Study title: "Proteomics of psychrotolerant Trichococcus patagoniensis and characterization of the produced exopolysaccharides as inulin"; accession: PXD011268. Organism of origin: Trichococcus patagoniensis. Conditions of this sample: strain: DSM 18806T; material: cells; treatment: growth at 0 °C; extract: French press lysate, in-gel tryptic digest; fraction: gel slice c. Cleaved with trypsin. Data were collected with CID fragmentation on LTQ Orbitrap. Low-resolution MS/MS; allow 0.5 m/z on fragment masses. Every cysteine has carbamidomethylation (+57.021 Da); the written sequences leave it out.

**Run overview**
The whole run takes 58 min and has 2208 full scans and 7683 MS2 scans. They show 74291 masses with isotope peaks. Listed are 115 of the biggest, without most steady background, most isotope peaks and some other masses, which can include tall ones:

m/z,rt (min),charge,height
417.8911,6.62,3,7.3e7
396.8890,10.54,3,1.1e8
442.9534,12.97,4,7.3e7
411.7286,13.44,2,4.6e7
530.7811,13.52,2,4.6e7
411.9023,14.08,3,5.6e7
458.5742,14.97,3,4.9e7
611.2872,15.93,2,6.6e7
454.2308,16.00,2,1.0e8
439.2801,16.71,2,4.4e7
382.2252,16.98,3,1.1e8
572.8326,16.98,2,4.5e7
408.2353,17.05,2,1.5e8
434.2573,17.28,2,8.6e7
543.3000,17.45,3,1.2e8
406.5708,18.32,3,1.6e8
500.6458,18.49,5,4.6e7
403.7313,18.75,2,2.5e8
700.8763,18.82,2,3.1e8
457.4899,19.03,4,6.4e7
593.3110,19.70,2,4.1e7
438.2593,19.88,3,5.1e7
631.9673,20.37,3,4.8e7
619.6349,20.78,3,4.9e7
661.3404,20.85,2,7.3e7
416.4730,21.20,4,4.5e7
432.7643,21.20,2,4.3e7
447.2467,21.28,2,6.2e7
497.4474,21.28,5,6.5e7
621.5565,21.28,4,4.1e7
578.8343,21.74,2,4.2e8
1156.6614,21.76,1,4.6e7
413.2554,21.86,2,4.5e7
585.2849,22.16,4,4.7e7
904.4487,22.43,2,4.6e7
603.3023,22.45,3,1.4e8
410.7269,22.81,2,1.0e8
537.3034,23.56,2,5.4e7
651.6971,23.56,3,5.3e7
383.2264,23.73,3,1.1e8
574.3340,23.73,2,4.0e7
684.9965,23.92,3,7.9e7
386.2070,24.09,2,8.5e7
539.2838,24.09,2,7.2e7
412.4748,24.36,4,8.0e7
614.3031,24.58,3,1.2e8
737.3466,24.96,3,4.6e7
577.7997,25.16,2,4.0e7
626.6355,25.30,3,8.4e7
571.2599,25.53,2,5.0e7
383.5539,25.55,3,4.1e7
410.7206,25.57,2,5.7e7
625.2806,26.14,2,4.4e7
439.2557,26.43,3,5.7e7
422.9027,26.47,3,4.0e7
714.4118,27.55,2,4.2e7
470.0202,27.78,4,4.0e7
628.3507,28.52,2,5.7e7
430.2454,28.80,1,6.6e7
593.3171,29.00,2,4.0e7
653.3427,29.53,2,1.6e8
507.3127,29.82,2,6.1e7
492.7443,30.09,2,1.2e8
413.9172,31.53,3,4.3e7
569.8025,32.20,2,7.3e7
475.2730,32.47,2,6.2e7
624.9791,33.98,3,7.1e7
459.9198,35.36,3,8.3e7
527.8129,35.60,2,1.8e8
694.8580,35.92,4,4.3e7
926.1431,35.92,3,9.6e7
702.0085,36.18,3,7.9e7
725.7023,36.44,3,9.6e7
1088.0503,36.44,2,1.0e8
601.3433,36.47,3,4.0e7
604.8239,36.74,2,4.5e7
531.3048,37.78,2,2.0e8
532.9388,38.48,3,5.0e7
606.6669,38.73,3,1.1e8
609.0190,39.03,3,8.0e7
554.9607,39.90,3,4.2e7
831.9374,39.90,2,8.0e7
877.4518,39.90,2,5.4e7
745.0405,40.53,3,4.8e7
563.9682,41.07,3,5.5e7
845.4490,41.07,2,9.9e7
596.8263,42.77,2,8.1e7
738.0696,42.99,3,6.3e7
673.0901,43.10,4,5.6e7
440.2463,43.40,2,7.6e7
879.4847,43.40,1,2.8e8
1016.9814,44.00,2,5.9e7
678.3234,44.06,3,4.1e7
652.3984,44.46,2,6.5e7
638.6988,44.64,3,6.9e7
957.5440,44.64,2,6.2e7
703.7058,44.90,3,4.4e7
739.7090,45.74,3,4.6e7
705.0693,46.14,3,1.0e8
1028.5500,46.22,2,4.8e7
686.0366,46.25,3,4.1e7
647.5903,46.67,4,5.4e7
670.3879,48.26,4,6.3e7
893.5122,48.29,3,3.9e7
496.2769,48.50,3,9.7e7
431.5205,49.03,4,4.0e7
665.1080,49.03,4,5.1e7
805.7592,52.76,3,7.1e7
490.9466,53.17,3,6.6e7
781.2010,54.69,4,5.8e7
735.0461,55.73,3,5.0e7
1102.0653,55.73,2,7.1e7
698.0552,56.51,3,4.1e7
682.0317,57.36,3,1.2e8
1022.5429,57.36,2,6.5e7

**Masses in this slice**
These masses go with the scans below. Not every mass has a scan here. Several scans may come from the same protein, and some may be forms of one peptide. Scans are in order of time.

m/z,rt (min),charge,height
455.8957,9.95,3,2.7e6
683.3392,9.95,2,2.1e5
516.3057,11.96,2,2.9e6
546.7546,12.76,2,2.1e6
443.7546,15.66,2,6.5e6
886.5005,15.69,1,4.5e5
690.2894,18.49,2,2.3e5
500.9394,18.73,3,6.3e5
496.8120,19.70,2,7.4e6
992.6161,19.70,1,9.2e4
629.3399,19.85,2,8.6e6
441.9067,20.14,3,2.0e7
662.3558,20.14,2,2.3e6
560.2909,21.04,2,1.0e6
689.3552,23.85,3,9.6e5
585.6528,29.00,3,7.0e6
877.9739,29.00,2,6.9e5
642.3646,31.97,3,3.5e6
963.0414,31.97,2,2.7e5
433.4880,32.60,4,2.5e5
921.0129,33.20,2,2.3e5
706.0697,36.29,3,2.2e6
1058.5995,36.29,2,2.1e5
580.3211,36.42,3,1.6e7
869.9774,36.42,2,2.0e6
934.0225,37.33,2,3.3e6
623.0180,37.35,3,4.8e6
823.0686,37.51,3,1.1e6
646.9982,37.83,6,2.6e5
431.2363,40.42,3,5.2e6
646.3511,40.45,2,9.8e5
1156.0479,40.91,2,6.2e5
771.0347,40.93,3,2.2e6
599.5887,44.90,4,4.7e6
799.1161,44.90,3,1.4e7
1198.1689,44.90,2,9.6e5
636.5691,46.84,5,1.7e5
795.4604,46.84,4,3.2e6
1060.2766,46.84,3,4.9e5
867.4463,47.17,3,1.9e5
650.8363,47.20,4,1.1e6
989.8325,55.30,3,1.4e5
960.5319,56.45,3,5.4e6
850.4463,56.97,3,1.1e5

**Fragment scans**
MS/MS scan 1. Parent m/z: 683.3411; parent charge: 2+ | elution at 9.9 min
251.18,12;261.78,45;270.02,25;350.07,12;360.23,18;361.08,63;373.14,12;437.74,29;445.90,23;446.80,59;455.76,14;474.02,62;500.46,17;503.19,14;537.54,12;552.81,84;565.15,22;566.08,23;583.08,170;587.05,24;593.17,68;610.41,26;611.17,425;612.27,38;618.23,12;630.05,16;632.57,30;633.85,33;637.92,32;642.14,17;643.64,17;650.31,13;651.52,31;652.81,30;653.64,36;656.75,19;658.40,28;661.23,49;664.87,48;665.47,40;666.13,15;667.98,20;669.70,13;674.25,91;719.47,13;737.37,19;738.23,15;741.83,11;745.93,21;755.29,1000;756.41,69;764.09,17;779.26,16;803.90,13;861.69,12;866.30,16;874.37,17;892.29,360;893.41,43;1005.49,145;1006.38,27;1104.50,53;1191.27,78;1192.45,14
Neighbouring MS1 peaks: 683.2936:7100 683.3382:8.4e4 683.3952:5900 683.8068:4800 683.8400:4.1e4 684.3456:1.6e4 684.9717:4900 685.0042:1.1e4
Candidate sequences:
- TCVLHPASSTHR (confidence 99%)
Ions assigned: 587.05 (y5), 755.29 (y7 +PA), 892.29 (y8 +H), 446.80 (y8²⁺), 1005.49 (y9 +L), 1104.50 (y10 +V), 552.81 (y10²⁺), 361.08 (b3 +TCV), 474.02 (b4 +L), 611.17 (b5 +H), 779.26 (b7 +PA), 866.30 (b8 +S), 593.17 (b5-H2O), 583.08 (a5), 674.25 (parent-H2O²⁺), 612.27 (b5 M+1), 756.41 (y7 M+1), 893.41 (y8 M+1), 1006.38 (y9 M+1)

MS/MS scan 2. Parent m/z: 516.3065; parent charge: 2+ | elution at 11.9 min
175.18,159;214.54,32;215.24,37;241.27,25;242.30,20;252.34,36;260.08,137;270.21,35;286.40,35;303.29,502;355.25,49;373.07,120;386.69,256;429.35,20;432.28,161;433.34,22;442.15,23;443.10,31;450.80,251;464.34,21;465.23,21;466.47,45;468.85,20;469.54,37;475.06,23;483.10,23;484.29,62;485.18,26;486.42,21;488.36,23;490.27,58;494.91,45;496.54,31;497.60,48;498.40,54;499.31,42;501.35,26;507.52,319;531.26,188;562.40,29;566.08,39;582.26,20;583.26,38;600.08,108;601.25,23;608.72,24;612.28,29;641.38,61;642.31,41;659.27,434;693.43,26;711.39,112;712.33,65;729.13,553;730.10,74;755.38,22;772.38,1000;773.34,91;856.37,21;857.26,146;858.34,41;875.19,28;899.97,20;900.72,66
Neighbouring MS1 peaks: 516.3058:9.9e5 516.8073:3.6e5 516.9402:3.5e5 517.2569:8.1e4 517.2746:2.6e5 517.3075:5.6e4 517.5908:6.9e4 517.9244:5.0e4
Candidate sequences:
- MKLQVEKR (confidence 99%)
Ions assigned: 175.18 (y1 +R), 303.29 (y2 +K), 432.28 (y3 +E), 531.26 (y4 +V), 659.27 (y5 +Q), 772.38 (y6 +L), 386.69 (y6²⁺), 450.80 (y7²⁺ +K), 260.08 (b2 +MK), 373.07 (b3 +L), 501.35 (b4 +Q), 600.08 (b5 +V), 729.13 (b6 +E), 857.26 (b7 +K), 641.38 (y5-H2O), 755.38 (y6-NH3), 355.25 (b3-H2O), 484.29 (b4-NH3), 582.26 (b5-H2O), 583.26 (b5-NH3), 711.39 (b6-H2O), 507.52 (parent-H2O²⁺), 433.34 (y3 M+1), 485.18 (b4-NH3 M+1), 601.25 (b5 M+1), 730.10 (b6 M+1), 773.34 (y6 M+1), 858.34 (b7 M+1)

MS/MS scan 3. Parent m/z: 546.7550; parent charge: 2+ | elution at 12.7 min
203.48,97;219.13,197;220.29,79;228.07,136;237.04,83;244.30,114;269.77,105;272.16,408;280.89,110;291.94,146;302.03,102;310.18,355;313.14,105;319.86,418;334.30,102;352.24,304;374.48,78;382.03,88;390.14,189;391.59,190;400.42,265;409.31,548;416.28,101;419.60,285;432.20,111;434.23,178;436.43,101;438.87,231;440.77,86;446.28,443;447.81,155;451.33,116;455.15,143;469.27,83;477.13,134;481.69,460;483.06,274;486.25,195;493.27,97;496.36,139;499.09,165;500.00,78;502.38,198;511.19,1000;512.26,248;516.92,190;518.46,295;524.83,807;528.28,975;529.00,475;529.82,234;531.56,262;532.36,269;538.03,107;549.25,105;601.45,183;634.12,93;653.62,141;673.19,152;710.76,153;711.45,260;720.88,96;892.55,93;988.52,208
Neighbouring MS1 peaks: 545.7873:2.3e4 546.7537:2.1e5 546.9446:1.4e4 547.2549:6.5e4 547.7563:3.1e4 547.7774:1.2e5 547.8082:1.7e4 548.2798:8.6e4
Candidate sequences: unidentified

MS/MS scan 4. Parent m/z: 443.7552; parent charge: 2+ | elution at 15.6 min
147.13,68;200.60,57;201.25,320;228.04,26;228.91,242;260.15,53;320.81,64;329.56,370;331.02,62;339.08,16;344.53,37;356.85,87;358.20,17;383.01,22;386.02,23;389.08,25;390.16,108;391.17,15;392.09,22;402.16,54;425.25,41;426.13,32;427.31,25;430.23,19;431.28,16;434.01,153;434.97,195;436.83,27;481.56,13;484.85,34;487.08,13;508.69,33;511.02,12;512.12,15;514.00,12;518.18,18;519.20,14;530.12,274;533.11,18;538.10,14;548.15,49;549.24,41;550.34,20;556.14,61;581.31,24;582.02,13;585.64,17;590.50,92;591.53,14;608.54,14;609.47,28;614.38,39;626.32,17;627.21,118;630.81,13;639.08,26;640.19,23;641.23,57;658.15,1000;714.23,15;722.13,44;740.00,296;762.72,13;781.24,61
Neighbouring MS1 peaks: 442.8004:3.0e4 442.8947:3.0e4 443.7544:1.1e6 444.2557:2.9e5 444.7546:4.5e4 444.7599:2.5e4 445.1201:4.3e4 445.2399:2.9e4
Candidate sequences:
- DIQQAALK (confidence 99%)
Ions assigned: 260.15 (y2 +LK), 331.02 (y3 +A), 402.16 (y4 +A), 530.12 (y5 +Q), 658.15 (y6 +Q), 329.56 (y6²⁺), 228.91 (b2 +DI), 356.85 (b3 +Q), 556.14 (b5 +QA), 627.21 (b6 +A), 740.00 (b7 +L), 641.23 (y6-NH3), 722.13 (b7-H2O), 201.25 (y4²⁺ or a2)

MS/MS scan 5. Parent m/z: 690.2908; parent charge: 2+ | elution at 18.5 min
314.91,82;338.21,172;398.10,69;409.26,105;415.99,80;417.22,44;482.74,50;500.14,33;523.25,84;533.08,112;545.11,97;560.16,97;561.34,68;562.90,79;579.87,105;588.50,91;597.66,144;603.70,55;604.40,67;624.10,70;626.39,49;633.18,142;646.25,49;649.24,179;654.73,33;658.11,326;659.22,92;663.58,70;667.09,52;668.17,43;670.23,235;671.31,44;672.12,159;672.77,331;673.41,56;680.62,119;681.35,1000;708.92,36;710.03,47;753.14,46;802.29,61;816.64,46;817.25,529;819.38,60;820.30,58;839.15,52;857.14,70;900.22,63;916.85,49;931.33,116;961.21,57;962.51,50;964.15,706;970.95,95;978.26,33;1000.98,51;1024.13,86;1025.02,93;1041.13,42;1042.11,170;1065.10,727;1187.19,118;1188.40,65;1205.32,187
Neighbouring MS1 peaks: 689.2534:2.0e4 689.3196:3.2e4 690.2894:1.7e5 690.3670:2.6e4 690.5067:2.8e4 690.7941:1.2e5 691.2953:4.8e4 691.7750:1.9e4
Candidate sequences:
- GGAETFM[+15.9949]M[+15.9949]NAYR (confidence 99%)
Ions assigned: 338.21 (y2 +YR), 523.25 (y4 +NA), 670.23 (y5 +M[+15.9949]), 817.25 (y6 +M[+15.9949]), 964.15 (y7 +F), 482.74 (y7²⁺), 1065.10 (y8 +T), 533.08 (y8²⁺), 597.66 (y9²⁺ +E), 633.18 (y10²⁺ +A), 314.91 (b4), 415.99 (b5 +T), 710.03 (b7 +FM[+15.9949]), 857.14 (b8 +M[+15.9949]), 1042.11 (b10 +NA), 1205.32 (b11 +Y), 398.10 (b5-H2O), 545.11 (b6-H2O), 839.15 (b8-H2O), 1024.13 (b10-H2O), 1187.19 (b11-H2O), 409.26 (y3 or y6²⁺), 681.35 (parent-H2O²⁺), 671.31 (y5 M+1)

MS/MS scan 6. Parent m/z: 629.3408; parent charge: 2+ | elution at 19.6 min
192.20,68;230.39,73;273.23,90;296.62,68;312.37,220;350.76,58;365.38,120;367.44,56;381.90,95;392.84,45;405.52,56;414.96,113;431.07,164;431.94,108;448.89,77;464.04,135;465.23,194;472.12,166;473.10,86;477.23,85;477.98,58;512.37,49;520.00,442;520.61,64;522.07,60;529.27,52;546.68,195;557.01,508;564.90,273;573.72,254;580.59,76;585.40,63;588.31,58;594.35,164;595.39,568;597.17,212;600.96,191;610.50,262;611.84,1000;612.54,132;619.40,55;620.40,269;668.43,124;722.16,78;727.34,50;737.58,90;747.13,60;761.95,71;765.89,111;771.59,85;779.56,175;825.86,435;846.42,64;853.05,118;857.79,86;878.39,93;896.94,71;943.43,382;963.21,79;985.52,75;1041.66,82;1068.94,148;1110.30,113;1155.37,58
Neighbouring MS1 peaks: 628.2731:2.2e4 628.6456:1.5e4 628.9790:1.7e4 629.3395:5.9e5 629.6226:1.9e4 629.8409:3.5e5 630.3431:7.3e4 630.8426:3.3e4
Candidate sequences:
- ISNPTVAAVEEK (confidence 90%)
Ions assigned: 846.42 (y8), 943.43 (y9 +P), 472.12 (y9²⁺), 529.27 (y10²⁺ +N), 611.84 (b6), 853.05 (b9 +AAV), 557.01 (y5-H2O), 727.34 (y7-H2O), 620.40 (parent-H2O²⁺)

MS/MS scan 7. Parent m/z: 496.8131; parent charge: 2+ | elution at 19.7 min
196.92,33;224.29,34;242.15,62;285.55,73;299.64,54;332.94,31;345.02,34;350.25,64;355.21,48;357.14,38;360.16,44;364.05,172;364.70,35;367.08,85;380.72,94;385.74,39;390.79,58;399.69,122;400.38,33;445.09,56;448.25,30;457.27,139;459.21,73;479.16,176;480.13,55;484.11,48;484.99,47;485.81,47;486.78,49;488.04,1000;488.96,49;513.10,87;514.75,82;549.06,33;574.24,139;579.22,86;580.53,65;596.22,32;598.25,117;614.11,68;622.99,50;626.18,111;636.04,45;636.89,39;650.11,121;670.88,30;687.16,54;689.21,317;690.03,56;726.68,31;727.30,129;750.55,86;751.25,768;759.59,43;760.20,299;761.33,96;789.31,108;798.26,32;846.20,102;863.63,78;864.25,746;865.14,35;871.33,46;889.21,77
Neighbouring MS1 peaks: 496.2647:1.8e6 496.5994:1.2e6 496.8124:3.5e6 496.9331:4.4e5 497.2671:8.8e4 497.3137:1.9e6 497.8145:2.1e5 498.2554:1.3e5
Candidate sequences:
- KLTAVIYGK (confidence 99%)
Ions assigned: 367.08 (y3 +YGK), 579.22 (y5 +VI), 650.11 (y6 +A), 751.25 (y7 +T), 864.25 (y8 +L), 242.15 (b2 +KL), 513.10 (b5 +TAV), 626.18 (b6 +I), 789.31 (b7 +Y), 846.20 (b8 +G), 598.25 (a6), 865.14 (y8 M+1)

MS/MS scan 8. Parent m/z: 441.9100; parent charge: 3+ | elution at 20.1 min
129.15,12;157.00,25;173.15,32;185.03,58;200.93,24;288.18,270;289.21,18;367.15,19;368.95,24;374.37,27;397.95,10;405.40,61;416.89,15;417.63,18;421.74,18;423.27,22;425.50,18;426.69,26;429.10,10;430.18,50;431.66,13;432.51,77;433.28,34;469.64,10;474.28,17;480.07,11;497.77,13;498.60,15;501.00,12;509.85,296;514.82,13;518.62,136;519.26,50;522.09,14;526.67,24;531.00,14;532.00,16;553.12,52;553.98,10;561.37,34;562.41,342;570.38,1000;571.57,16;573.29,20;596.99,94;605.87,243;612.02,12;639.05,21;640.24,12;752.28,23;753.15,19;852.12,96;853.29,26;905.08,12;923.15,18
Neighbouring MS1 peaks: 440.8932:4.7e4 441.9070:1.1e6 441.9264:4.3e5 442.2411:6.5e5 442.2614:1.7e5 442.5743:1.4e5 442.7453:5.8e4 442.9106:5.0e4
Candidate sequences:
- LASNEVHVADIR (confidence 99%)
Ions assigned: 288.18 (y2 +IR), 405.40 (y7²⁺), 526.67 (y9²⁺ +NE), 570.38 (y10²⁺ +S), 605.87 (y11²⁺ +A), 185.03 (b2 +LA), 518.62 (b10²⁺), 561.37 (y10-H2O²⁺), 596.99 (y11-H2O²⁺), 509.85 (b10-H2O²⁺)

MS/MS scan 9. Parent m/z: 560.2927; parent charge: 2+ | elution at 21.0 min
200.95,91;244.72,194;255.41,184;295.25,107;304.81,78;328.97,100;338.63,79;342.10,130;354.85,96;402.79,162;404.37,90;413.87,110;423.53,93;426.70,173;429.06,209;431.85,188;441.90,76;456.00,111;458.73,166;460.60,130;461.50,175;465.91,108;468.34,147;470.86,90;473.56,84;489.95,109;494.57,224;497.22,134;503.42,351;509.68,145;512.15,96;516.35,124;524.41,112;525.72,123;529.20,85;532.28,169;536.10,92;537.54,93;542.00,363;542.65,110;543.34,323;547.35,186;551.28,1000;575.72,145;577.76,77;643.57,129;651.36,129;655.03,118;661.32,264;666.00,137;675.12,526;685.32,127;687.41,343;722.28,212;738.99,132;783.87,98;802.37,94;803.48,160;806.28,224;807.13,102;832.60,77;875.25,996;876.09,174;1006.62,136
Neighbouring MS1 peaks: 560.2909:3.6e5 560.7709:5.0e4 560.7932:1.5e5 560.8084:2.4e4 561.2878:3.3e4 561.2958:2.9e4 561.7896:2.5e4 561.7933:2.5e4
Candidate sequences:
- IMSIQDPTSK (confidence 65%)
- IAEMKEVGDK (confidence 10%)
More than one peptide fits the precursor and some of the fragments.
Ions assigned, taking the likeliest candidate: 675.12 (y6), 338.63 (y6²⁺), 875.25 (y8 +SI), 503.42 (y9²⁺ +M), 551.28 (parent-H2O²⁺), 876.09 (y8 M+1)

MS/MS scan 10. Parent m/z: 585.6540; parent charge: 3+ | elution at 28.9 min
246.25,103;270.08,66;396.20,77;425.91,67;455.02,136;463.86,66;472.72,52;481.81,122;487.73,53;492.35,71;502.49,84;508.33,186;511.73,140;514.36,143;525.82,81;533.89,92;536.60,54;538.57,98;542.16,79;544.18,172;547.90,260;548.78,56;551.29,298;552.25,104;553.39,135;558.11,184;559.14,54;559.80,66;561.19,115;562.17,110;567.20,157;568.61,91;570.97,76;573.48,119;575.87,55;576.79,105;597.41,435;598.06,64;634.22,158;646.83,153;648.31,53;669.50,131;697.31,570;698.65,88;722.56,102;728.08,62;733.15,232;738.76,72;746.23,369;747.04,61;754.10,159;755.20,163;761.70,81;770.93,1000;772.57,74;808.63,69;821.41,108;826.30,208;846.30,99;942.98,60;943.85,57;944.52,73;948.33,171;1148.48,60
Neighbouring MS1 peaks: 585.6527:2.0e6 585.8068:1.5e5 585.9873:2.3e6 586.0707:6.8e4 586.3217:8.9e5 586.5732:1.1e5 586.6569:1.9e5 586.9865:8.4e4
Candidate sequences:
- LTM[+15.9949]TVPIHLVGSEDVK (confidence 99%)
Ions assigned: 246.25 (y2 +VK), 634.22 (y6), 733.15 (y7 +V), 846.30 (y8 +L), 492.35 (y9²⁺ +H), 597.41 (y11²⁺ +PI), 646.83 (y12²⁺ +V), 697.31 (y13²⁺ +T), 770.93 (y14²⁺ +M[+15.9949]), 514.36 (y14³⁺), 821.41 (y15²⁺ +T), 772.57 (b7), 511.73 (b9²⁺ +HL), 561.19 (b10²⁺ +V), 544.18 (b5-H2O), 746.23 (b14-H2O²⁺)

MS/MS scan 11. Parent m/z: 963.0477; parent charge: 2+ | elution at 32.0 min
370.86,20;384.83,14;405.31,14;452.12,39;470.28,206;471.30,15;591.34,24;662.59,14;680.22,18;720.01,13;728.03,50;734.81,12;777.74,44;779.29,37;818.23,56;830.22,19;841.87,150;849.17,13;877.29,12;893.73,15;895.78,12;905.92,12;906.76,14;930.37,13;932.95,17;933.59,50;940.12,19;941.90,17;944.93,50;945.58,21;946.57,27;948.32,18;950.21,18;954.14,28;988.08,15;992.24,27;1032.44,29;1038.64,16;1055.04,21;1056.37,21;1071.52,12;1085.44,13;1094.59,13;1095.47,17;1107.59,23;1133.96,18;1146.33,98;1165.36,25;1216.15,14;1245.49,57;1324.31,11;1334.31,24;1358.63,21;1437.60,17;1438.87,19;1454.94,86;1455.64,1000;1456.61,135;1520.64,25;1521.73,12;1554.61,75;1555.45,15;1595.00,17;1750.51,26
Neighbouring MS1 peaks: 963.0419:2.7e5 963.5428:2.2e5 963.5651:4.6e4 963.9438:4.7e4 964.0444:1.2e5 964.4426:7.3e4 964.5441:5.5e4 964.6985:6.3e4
Candidate sequences:
- IEKVPIVNVDNISVTER (confidence 99%)
Ions assigned: 591.34 (y5), 818.23 (y7 +NI), 1032.44 (y9 +VD), 1146.33 (y10 +N), 1245.49 (y11 +V), 1358.63 (y12 +I), 1455.64 (y13 +P), 1554.61 (y14 +V), 777.74 (y14²⁺), 841.87 (y15²⁺ +K), 370.86 (b3 +IEK), 470.28 (b4 +V), 779.29 (b7 +PIV), 992.24 (b9 +NV), 1107.59 (b10 +D), 1520.64 (b14), 452.12 (b4-H2O), 471.30 (b4 M+1), 1456.61 (y13 M+1), 1521.73 (b14 M+1), 1555.45 (y14 M+1)

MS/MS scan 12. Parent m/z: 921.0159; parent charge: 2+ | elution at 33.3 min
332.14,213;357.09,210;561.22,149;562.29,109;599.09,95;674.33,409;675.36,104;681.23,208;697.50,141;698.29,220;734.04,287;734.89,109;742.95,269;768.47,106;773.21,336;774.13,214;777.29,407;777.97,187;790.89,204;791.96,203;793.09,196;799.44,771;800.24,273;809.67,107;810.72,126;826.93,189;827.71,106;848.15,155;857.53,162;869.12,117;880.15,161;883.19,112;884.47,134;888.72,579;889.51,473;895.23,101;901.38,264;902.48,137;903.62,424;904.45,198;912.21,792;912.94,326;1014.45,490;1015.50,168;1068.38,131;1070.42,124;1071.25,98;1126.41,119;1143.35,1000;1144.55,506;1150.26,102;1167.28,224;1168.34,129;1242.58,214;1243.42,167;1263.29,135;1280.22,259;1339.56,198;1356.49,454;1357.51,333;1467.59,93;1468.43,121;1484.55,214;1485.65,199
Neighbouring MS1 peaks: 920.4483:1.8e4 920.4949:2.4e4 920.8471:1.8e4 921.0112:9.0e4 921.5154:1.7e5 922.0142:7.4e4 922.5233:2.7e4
Candidate sequences:
- NEIQNVELQVITKGQK (confidence 99%)
Ions assigned: 332.14 (y3 +GQK), 561.22 (y5 +TK), 674.33 (y6 +I), 773.21 (y7 +V), 901.38 (y8 +Q), 1014.45 (y9 +L), 1143.35 (y10 +E), 1242.58 (y11 +V), 1356.49 (y12 +N), 1484.55 (y13 +Q), 742.95 (y13²⁺), 799.44 (y14²⁺ +I), 357.09 (b3 +NEI), 599.09 (b5 +QN), 698.29 (b6 +V), 826.93 (b7 +E), 1068.38 (b9 +LQ), 1167.28 (b10 +V), 1126.41 (y10-NH3), 1339.56 (y12-NH3), 1467.59 (y13-NH3), 681.23 (b6-NH3), 912.21 (parent-H2O²⁺), 675.36 (y6 M+1), 774.13 (y7 M+1), 902.48 (y8 M+1), 1015.50 (y9 M+1), 1144.55 (y10 M+1), 1168.34 (b10 M+1), 1243.42 (y11 M+1), 1357.51 (y12 M+1), 1485.65 (y13 M+1)

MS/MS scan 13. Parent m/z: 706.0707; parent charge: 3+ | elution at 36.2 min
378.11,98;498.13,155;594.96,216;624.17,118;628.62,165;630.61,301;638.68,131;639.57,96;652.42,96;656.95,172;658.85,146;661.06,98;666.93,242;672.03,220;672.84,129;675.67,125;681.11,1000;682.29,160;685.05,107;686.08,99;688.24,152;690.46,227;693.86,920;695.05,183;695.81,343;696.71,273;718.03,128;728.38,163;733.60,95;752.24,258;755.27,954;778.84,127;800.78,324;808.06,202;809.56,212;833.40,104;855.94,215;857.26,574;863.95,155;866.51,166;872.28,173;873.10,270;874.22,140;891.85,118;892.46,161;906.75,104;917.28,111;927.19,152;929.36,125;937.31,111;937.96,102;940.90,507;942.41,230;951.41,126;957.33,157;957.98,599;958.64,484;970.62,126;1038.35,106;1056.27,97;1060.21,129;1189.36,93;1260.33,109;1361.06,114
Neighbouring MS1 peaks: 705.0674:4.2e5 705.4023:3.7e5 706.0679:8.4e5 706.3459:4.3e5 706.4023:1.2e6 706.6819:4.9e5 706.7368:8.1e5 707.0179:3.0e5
Candidate sequences:
- LTAVIYGKDVEATPVLLDAK (confidence 99%)
Ions assigned: 755.27 (y7), 728.38 (y14²⁺), 866.51 (y16²⁺ +IY), 951.41 (y18²⁺ +AV), 498.13 (b5), 630.61 (b12²⁺), 681.11 (b13²⁺ +T), 892.46 (b17²⁺)

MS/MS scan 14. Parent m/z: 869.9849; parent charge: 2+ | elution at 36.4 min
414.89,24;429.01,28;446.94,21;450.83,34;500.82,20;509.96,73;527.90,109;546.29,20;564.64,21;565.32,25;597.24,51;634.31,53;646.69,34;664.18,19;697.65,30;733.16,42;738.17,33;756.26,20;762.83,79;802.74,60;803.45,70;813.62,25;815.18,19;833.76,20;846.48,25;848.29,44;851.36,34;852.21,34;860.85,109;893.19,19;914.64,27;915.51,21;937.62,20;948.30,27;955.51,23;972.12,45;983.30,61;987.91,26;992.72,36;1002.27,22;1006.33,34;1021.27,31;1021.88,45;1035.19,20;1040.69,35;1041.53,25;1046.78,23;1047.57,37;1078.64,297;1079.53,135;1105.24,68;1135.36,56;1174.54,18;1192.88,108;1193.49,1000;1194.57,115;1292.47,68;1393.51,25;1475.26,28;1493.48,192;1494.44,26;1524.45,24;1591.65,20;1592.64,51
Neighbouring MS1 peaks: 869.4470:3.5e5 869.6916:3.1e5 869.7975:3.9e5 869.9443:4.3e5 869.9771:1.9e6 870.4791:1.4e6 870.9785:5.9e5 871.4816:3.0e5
Relative to scan 10, this peptide measures about 15.98 Da lighter. Shared peaks include that scan's y7, y11²⁺ and y12²⁺. Moved by the same mass, divided by the ion's charge: that scan's b7 to 756.26, y14²⁺ to 762.83.
Candidate sequences:
- LTMTVPIHLVGSEDVK (confidence 99%)
Ions assigned: 733.16 (y7), 983.30 (y9 +HL), 1193.49 (y11 +PI), 597.24 (y11²⁺), 1292.47 (y12 +V), 646.69 (y12²⁺), 1393.51 (y13 +T), 762.83 (y14²⁺ +M), 446.94 (b4), 756.26 (b7 +VPI), 1006.33 (b9 +HL), 1493.48 (b14), 1592.64 (b15 +V), 429.01 (b4-H2O), 527.90 (b5-H2O), 738.17 (b7-H2O), 860.85 (parent-H2O²⁺), 1194.57 (y11 M+1), 1494.44 (b14 M+1)

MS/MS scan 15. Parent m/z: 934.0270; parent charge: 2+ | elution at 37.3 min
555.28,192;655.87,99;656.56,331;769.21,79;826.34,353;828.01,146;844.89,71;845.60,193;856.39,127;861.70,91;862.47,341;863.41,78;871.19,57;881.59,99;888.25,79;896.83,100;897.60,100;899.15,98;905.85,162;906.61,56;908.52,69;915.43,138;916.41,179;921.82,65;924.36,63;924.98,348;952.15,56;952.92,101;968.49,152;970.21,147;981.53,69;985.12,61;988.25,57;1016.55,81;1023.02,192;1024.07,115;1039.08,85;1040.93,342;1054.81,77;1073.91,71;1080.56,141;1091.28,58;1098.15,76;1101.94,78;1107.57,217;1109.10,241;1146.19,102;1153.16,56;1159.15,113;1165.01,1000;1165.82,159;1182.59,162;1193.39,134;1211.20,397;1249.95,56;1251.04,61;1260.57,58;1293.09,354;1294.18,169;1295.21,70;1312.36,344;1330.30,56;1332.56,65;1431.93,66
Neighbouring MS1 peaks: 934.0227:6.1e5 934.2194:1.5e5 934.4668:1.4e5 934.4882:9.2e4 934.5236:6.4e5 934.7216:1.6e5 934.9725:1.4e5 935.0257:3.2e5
Candidate sequences:
- QLTDEQLAAAGITPGLIR (confidence 90%)
Ions assigned: 555.28 (y5), 769.21 (y7 +IT), 826.34 (y8 +G), 897.60 (y9 +A), 968.49 (y10 +A), 828.01 (b7), 899.15 (b8 +A), 970.21 (b9 +A), 1098.15 (b11 +AG), 1211.20 (b12 +I), 1312.36 (b13 +T), 952.15 (b9-H2O), 1193.39 (b12-H2O), 871.19 (a8), 924.98 (parent-H2O²⁺)

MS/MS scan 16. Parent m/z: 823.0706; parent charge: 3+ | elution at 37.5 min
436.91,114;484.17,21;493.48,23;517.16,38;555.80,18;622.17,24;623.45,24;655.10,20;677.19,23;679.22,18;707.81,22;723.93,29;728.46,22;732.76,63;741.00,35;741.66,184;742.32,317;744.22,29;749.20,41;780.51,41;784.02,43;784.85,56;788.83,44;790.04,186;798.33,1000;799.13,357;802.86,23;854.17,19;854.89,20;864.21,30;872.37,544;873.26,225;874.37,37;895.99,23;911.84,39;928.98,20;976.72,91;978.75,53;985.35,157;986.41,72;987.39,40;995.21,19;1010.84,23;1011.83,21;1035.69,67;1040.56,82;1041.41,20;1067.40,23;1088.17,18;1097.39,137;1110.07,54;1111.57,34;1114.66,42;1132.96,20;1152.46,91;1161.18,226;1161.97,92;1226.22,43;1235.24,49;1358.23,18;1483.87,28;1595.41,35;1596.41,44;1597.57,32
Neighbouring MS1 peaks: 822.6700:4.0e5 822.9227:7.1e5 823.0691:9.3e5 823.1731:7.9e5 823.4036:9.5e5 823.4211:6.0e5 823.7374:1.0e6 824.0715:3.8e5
Candidate sequences:
- RFGIECTFVDQELPEEEIQK (confidence 99%)
Ions assigned: 517.16 (y4), 872.37 (y7 +PEE), 436.91 (y7²⁺), 985.35 (y8 +L), 864.21 (b7), 677.19 (b11²⁺), 742.32 (b12²⁺ +E), 798.33 (b13²⁺ +L), 1040.56 (b17²⁺), 1161.18 (b19²⁺ +IQ), 1097.39 (y9-NH3 or b18²⁺), 1152.46 (b19-NH3²⁺ or b19-H2O²⁺), 873.26 (y7 M+1), 986.41 (y8 M+1)

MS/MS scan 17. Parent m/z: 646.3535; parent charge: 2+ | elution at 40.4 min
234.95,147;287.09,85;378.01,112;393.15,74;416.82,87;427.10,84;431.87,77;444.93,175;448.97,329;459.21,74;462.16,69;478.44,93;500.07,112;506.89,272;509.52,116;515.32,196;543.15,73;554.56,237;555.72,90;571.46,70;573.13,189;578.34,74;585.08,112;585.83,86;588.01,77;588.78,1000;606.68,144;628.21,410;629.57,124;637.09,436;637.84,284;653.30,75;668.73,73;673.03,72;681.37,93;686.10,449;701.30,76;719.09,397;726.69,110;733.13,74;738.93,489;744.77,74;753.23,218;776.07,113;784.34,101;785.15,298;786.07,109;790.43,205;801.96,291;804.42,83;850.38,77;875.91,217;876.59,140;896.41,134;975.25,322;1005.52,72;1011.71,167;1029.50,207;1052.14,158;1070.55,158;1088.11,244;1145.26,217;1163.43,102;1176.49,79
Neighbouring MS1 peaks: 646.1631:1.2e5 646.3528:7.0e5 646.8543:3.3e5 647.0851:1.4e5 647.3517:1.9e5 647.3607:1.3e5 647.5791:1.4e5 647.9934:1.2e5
Candidate sequences:
- DFDEVLKQLGK (confidence 99%)
Ions assigned: 444.93 (y4), 573.13 (y5 +K), 287.09 (y5²⁺), 686.10 (y6 +L), 785.15 (y7 +V), 393.15 (y7²⁺), 1029.50 (y9 +DE), 515.32 (y9²⁺), 1176.49 (y10 +F), 588.78 (y10²⁺), 378.01 (b3 +DFD), 506.89 (b4 +E), 719.09 (b6 +VL), 975.25 (b8 +KQ), 1088.11 (b9 +L), 1145.26 (b10 +G), 427.10 (y4-H2O), 588.01 (b5-H2O), 234.95 (a2), 637.09 (parent-H2O²⁺), 786.07 (y7 M+1)

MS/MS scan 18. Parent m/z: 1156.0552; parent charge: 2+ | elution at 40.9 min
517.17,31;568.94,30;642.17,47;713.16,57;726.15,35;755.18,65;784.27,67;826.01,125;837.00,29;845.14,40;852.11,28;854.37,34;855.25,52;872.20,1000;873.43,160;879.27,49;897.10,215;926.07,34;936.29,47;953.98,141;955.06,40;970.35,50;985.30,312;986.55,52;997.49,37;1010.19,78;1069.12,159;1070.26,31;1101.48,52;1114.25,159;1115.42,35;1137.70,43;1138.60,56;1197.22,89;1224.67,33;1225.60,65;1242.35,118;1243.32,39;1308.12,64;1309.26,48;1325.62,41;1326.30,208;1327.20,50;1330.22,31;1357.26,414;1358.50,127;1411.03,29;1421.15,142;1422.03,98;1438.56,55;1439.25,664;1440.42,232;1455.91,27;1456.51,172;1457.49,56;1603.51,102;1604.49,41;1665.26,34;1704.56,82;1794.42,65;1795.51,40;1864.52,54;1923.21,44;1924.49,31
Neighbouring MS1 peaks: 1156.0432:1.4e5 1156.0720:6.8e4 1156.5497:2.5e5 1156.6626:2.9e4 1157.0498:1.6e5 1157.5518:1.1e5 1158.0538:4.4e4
Compared with scan 16, the neutral mass is about 156.09 Da lighter. Shared peaks include that scan's y4, y7 and y8.
Candidate sequences:
- FGIECTFVDQELPEEEIQK (confidence 99%)
Ions assigned: 517.17 (y4), 872.20 (y7 +PEE), 985.30 (y8 +L), 1114.25 (y9 +E), 1242.35 (y10 +Q), 1357.26 (y11 +D), 1456.51 (y12 +V), 1603.51 (y13 +F), 1704.56 (y14 +T), 1864.52 (y15 +C), 953.98 (b8), 1069.12 (b9 +D), 1197.22 (b10 +Q), 1326.30 (b11 +E), 1439.25 (b12 +L), 1794.42 (b15 +PEE), 1438.56 (y12-H2O), 837.00 (b7-H2O), 936.29 (b8-H2O), 926.07 (a8), 955.06 (b8 M+1), 1070.26 (b9 M+1), 1115.42 (y9 M+1), 1243.32 (y10 M+1), 1327.20 (b11 M+1), 1440.42 (b12 M+1), 1457.49 (y12 M+1), 1604.49 (y13 M+1), 1795.51 (b15 M+1)

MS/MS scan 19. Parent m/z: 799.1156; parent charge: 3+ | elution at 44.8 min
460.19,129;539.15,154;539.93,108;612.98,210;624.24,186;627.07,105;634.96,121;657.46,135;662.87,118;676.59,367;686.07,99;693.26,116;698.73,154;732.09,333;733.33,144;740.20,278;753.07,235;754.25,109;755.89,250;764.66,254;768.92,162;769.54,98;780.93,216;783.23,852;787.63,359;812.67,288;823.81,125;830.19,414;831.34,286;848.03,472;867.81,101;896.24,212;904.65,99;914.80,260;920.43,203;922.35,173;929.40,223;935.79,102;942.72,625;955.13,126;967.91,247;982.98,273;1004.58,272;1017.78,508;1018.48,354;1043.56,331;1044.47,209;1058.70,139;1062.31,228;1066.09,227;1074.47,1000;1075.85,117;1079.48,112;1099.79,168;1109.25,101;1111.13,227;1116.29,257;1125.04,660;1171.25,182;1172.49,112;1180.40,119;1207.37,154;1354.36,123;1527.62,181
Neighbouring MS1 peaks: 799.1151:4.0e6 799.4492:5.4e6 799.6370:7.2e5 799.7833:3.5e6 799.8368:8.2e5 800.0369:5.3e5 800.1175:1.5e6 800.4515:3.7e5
Candidate sequences:
- DIQQAALKNEIQNVELQVITK (confidence 99%)
Ions assigned: 460.19 (y4), 830.19 (y7 +ELQ), 929.40 (y8 +V), 1043.56 (y9 +N), 1527.62 (y13), 764.66 (y13²⁺), 920.43 (y16²⁺ +ALK), 627.07 (b6), 740.20 (b7 +L), 612.98 (b11²⁺), 676.59 (b12²⁺ +Q), 783.23 (b14²⁺ +NV), 848.03 (b15²⁺ +E), 904.65 (b16²⁺ +L), 1017.78 (b18²⁺ +QV), 1074.47 (b19²⁺ +I), 1125.04 (b20²⁺ +T), 539.15 (b5-NH3), 831.34 (y7 M+1), 1044.47 (y9 M+1)

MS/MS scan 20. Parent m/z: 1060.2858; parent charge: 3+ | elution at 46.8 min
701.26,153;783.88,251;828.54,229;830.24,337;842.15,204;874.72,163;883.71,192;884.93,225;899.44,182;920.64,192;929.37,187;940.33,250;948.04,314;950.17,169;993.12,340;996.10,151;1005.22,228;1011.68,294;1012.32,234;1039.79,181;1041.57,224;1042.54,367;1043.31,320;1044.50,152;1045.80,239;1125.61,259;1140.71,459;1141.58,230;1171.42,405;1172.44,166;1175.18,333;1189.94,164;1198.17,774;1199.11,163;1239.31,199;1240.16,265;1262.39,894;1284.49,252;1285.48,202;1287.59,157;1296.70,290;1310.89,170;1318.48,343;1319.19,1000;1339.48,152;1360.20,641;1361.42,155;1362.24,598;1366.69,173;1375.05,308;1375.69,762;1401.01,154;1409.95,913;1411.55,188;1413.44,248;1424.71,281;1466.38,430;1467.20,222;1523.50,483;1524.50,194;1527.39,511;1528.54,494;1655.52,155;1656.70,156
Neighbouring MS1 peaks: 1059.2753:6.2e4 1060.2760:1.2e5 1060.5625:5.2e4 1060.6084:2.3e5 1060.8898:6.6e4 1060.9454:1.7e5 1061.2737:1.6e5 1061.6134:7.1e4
Against scan 19, this peptide measures about 783.51 Da heavier. Recurring here: that scan's y7, y8, y13 and y16²⁺. Shifted by that mass, divided by the ion's charge: scan 19's b7 to 1523.50 (b14 here), b14²⁺ to 1175.18 (b21²⁺ here), b15²⁺ to 1239.31 (b22²⁺ here), b18²⁺ to 1409.95 (b25²⁺ here), b19²⁺ to 1466.38 (b26²⁺ here).
Candidate sequences:
- TTQVILKDIQQAALKNEIQNVELQVITK (confidence 99%)
Ions assigned: 701.26 (y6), 830.24 (y7 +E), 929.37 (y8 +V), 1171.42 (y10 +QN), 1284.49 (y11 +I), 1413.44 (y12 +E), 1527.39 (y13 +N), 1655.52 (y14 +K), 828.54 (y14²⁺), 884.93 (y15²⁺ +L), 920.64 (y16²⁺ +A), 1140.71 (y20²⁺), 1198.17 (y21²⁺ +D), 1262.39 (y22²⁺ +K), 1319.19 (y23²⁺ +L), 1375.69 (y24²⁺ +I), 1424.71 (y25²⁺ +V), 950.17 (y25³⁺), 899.44 (b8), 1012.32 (b9 +I), 1339.48 (b12 +QQA), 1523.50 (b14 +AL), 883.71 (b16²⁺ +KN), 948.04 (b17²⁺ +E), 1125.61 (b20²⁺ +IQN), 1175.18 (b21²⁺ +V), 1239.31 (b22²⁺ +E), 1360.20 (b24²⁺ +LQ), 1409.95 (b25²⁺ +V), 1466.38 (b26²⁺ +I), 1172.44 (y10 M+1), 1285.48 (y11 M+1), 1524.50 (b14 M+1), 1528.54 (y13 M+1), 1656.70 (y14 M+1)

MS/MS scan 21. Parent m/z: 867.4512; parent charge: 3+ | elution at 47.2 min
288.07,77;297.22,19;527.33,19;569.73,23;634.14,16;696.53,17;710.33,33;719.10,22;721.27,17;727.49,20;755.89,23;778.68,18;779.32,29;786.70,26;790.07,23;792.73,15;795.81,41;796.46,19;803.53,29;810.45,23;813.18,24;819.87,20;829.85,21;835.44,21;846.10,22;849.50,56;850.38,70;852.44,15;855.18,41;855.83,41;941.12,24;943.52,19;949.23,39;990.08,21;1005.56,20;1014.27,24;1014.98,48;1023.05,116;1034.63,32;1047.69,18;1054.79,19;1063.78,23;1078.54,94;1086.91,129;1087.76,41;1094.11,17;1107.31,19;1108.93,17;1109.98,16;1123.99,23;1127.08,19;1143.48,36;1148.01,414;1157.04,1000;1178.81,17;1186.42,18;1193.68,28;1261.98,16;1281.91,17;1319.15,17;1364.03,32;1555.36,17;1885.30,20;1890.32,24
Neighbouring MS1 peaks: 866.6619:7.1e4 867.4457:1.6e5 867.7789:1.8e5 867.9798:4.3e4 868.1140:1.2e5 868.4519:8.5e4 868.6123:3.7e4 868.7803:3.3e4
Candidate sequences:
- ENAIQFMDSLKLASNEVHVADIR (confidence 90%)
Ions assigned: 288.07 (y2 +IR), 710.33 (y6), 1023.05 (y18²⁺), 1086.91 (y19²⁺ +Q), 1143.48 (y20²⁺ +I), 949.23 (b8), 1157.04 (b21²⁺), 1148.01 (b21-H2O²⁺), 1078.54 (y19-NH3²⁺ or y19-H2O²⁺)

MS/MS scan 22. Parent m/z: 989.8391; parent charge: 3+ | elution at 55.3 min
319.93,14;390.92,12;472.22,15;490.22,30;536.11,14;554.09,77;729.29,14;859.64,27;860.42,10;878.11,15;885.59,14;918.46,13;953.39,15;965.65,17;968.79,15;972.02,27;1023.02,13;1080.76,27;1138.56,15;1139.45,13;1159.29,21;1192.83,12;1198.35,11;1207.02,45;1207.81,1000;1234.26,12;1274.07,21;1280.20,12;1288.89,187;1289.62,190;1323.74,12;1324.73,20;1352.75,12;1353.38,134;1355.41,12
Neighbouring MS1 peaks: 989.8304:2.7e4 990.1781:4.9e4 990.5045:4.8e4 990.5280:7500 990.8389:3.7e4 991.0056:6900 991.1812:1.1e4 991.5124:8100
Candidate sequences:
- DM[+15.9949]GAYPSANAAFLLNLGLETLPVRM[+15.9949]DR (confidence 90%)
Ions assigned: 1159.29 (y21²⁺), 1207.81 (y22²⁺ +P), 1289.62 (y23²⁺ +Y), 1324.73 (y24²⁺ +A), 1353.38 (y25²⁺ +G), 554.09 (b5)

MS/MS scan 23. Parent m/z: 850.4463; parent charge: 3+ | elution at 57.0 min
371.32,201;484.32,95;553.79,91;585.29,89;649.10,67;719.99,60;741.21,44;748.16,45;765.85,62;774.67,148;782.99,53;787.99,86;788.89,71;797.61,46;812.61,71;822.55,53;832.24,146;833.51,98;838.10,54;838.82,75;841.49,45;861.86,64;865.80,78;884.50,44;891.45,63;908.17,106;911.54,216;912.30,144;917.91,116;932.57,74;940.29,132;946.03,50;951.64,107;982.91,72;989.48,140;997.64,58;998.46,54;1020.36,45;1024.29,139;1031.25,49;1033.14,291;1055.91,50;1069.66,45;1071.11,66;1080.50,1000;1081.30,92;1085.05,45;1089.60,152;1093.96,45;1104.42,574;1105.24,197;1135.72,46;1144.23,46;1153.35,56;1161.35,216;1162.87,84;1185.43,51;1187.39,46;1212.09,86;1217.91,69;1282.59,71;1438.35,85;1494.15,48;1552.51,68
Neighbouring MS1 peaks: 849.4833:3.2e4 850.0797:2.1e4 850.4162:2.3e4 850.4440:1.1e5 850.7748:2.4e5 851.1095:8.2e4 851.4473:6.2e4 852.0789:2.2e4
Compared with scan 22, this peptide measures about 418.18 Da lighter. Recurring here: scan 22's b5. Moved by the same mass, divided by the ion's charge: that scan's y23²⁺ to 1080.50 (y20²⁺ here), y25²⁺ to 1144.23 (y22²⁺ here).
Candidate sequences:
- DM[+15.9949]GAYPSANAAFLLNLGLETLPVR (confidence 90%)
Ions assigned: 484.32 (y4), 585.29 (y5 +T), 884.50 (y8 +GLE), 1080.50 (y20²⁺), 1144.23 (y22²⁺ +GA), 553.79 (b5), 1212.09 (b12), 1438.35 (b14 +LL), 1552.51 (b15 +N), 833.51 (b16²⁺ +L), 982.91 (b19²⁺ +GLE), 1033.14 (b20²⁺ +T), 989.48 (y19-H2O²⁺), 1024.29 (b20-H2O²⁺)

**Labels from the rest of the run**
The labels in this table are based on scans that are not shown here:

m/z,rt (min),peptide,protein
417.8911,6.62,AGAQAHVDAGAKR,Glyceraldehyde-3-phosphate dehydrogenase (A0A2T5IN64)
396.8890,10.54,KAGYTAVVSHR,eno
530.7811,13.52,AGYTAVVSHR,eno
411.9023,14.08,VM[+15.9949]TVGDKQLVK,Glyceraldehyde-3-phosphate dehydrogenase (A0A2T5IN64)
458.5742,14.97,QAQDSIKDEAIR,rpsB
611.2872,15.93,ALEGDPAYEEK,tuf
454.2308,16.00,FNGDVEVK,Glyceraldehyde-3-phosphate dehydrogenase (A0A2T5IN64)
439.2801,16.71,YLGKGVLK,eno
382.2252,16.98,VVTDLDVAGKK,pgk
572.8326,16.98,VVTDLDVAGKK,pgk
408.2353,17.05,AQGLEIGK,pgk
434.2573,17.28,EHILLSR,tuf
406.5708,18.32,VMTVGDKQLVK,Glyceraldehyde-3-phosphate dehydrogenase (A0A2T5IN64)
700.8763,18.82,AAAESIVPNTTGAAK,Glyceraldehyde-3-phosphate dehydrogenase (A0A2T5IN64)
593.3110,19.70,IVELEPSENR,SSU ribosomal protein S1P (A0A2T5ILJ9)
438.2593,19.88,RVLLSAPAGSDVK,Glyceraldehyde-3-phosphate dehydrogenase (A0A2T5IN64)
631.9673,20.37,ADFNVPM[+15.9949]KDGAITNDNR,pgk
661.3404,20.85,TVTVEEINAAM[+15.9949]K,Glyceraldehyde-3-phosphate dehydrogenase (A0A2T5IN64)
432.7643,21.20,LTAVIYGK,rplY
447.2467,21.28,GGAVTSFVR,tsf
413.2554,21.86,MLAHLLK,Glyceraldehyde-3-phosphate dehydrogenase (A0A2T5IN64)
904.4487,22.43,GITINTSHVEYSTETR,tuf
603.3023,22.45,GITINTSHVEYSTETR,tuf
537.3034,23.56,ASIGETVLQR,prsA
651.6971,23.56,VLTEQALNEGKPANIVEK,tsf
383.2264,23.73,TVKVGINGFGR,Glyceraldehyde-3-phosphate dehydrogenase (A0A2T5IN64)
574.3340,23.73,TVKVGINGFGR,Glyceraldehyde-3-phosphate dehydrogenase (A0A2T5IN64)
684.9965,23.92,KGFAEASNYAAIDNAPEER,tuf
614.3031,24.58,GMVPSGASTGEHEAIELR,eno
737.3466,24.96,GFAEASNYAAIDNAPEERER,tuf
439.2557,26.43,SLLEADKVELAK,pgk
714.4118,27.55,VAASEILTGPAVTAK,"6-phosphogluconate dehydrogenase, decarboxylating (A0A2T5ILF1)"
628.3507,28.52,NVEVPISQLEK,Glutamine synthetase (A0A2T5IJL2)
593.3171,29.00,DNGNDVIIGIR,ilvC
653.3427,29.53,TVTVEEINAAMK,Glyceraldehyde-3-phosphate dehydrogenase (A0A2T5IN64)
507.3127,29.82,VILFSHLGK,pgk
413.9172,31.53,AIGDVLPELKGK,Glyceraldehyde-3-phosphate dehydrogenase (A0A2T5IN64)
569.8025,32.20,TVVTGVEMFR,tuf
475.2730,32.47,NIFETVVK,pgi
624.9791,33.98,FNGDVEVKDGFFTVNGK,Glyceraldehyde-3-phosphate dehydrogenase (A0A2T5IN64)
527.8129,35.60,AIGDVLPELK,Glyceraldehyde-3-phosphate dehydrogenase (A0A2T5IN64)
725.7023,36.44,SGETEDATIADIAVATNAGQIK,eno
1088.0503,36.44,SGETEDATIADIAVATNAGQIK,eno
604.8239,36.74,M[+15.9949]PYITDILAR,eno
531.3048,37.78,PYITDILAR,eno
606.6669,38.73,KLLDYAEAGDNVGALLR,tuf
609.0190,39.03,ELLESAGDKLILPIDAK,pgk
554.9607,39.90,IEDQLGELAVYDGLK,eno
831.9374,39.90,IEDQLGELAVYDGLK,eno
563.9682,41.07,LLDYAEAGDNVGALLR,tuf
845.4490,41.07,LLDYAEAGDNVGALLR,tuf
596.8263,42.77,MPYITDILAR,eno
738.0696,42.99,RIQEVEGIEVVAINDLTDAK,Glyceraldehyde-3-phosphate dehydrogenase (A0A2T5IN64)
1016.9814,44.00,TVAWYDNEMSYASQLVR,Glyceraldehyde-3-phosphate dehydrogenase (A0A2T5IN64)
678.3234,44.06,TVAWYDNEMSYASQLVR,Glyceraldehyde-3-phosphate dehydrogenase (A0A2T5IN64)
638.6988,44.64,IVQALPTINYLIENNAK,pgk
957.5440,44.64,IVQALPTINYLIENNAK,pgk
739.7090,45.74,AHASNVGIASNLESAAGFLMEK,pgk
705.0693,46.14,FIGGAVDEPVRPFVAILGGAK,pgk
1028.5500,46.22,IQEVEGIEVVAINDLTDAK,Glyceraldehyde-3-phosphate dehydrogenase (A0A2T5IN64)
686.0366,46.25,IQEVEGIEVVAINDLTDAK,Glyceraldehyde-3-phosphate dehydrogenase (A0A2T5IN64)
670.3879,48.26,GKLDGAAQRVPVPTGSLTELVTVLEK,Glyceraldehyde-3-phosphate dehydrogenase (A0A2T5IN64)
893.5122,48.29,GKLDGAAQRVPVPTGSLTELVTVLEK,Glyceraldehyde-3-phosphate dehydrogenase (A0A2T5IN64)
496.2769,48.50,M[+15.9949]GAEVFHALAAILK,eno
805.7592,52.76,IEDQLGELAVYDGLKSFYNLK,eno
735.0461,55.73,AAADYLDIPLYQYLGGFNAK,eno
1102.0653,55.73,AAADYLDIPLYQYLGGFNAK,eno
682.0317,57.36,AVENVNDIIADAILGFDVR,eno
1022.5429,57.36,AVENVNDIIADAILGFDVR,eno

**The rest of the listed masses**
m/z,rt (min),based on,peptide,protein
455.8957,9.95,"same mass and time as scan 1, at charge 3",TCVLHPASSTHR,O-acetylhomoserine (Thiol)-lyase (A0A2T5IR78)
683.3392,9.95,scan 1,TCVLHPASSTHR,O-acetylhomoserine (Thiol)-lyase (A0A2T5IR78)
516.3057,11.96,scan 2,MKLQVEKR,rplY
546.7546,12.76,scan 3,unknown,-
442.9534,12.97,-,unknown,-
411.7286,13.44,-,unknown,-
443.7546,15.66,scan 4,DIQQAALK,rplY
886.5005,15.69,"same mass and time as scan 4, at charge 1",DIQQAALK,rplY
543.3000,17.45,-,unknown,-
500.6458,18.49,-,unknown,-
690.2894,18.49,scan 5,GGAETFM[+15.9949]M[+15.9949]NAYR,Glycosyltransferase involved in cell wall biosynthesis (A0A2T5IQE9)
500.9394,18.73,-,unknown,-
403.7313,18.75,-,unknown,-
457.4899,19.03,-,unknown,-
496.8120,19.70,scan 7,KLTAVIYGK,rplY
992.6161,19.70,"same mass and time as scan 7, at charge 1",KLTAVIYGK,rplY
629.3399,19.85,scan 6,ISNPTVAAVEEK,O-acetylhomoserine (Thiol)-lyase (A0A2T5IR78)
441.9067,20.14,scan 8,LASNEVHVADIR,O-acetylhomoserine (Thiol)-lyase (A0A2T5IR78)
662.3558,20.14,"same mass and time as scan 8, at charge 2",LASNEVHVADIR,O-acetylhomoserine (Thiol)-lyase (A0A2T5IR78)
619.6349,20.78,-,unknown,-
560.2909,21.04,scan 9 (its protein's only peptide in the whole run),IMSIQDPTSK (uncertain),"trpS, if the peptide is right (rests on one peptide)"
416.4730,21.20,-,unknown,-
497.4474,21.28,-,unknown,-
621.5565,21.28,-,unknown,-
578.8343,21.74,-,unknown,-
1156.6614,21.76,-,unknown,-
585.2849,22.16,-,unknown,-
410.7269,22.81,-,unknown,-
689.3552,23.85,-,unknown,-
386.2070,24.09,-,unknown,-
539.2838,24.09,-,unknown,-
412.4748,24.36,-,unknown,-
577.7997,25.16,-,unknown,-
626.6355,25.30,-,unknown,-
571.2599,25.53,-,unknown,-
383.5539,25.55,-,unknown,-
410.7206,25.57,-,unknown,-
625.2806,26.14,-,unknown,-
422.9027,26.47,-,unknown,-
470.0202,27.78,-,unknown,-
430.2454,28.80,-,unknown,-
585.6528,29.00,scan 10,LTM[+15.9949]TVPIHLVGSEDVK,rplY
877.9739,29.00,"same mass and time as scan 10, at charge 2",LTM[+15.9949]TVPIHLVGSEDVK,rplY
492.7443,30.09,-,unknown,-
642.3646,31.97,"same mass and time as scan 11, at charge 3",IEKVPIVNVDNISVTER,Glycosyl transferase family 1 (A0A2T5IQ76)
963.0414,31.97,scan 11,IEKVPIVNVDNISVTER,Glycosyl transferase family 1 (A0A2T5IQ76)
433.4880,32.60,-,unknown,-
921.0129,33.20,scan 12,NEIQNVELQVITKGQK,rplY
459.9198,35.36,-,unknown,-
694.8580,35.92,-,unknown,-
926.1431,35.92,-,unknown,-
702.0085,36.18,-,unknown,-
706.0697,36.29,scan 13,LTAVIYGKDVEATPVLLDAK,rplY
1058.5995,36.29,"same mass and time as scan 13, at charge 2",LTAVIYGKDVEATPVLLDAK,rplY
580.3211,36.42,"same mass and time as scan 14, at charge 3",LTMTVPIHLVGSEDVK,rplY
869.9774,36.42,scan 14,LTMTVPIHLVGSEDVK,rplY
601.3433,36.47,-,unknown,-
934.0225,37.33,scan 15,QLTDEQLAAAGITPGLIR,O-acetylhomoserine (Thiol)-lyase (A0A2T5IR78)
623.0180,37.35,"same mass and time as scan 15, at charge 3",QLTDEQLAAAGITPGLIR,O-acetylhomoserine (Thiol)-lyase (A0A2T5IR78)
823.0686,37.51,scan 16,RFGIECTFVDQELPEEEIQK,O-acetylhomoserine (Thiol)-lyase (A0A2T5IR78)
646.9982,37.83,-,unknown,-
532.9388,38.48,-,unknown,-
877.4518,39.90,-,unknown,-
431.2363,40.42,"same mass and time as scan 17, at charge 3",DFDEVLKQLGK,rplY
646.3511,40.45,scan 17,DFDEVLKQLGK,rplY
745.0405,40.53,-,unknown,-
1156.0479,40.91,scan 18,FGIECTFVDQELPEEEIQK,O-acetylhomoserine (Thiol)-lyase (A0A2T5IR78)
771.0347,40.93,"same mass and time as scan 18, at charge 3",FGIECTFVDQELPEEEIQK,O-acetylhomoserine (Thiol)-lyase (A0A2T5IR78)
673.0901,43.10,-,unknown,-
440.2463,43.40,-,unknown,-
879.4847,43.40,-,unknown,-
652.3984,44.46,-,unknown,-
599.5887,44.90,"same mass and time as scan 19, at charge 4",DIQQAALKNEIQNVELQVITK,rplY
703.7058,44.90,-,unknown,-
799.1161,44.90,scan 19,DIQQAALKNEIQNVELQVITK,rplY
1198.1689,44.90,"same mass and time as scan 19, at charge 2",DIQQAALKNEIQNVELQVITK,rplY
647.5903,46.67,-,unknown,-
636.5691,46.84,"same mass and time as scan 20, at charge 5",TTQVILKDIQQAALKNEIQNVELQVITK,rplY
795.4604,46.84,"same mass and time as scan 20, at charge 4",TTQVILKDIQQAALKNEIQNVELQVITK,rplY
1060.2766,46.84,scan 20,TTQVILKDIQQAALKNEIQNVELQVITK,rplY
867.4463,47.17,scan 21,ENAIQFMDSLKLASNEVHVADIR,O-acetylhomoserine (Thiol)-lyase (A0A2T5IR78)
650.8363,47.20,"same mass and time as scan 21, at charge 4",ENAIQFMDSLKLASNEVHVADIR,O-acetylhomoserine (Thiol)-lyase (A0A2T5IR78)
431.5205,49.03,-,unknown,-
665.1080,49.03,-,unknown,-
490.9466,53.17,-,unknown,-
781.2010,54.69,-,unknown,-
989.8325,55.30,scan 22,DM[+15.9949]GAYPSANAAFLLNLGLETLPVRM[+15.9949]DR,O-acetylhomoserine (Thiol)-lyase (A0A2T5IR78)
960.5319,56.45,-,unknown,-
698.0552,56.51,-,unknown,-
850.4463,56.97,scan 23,DM[+15.9949]GAYPSANAAFLLNLGLETLPVR,O-acetylhomoserine (Thiol)-lyase (A0A2T5IR78)

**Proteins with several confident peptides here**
- Scans 1, 6, 8, 15, 16, 18, 21, 22 and 23: 9 peptides of O-acetylhomoserine (Thiol)-lyase (C8U37_101176, A0A2T5IR78). These scans cover residues 54-65, 119-138, 265-291 and 347-399 of its 430 residues.
- Scans 2, 4, 7, 10, 12, 13, 14, 17, 19 and 20: 9 peptides of Large ribosomal subunit protein bL25 (rplY, A0A2T5IE17). These scans cover residues 1-8, 24-55 and 68-114 of its 198 residues.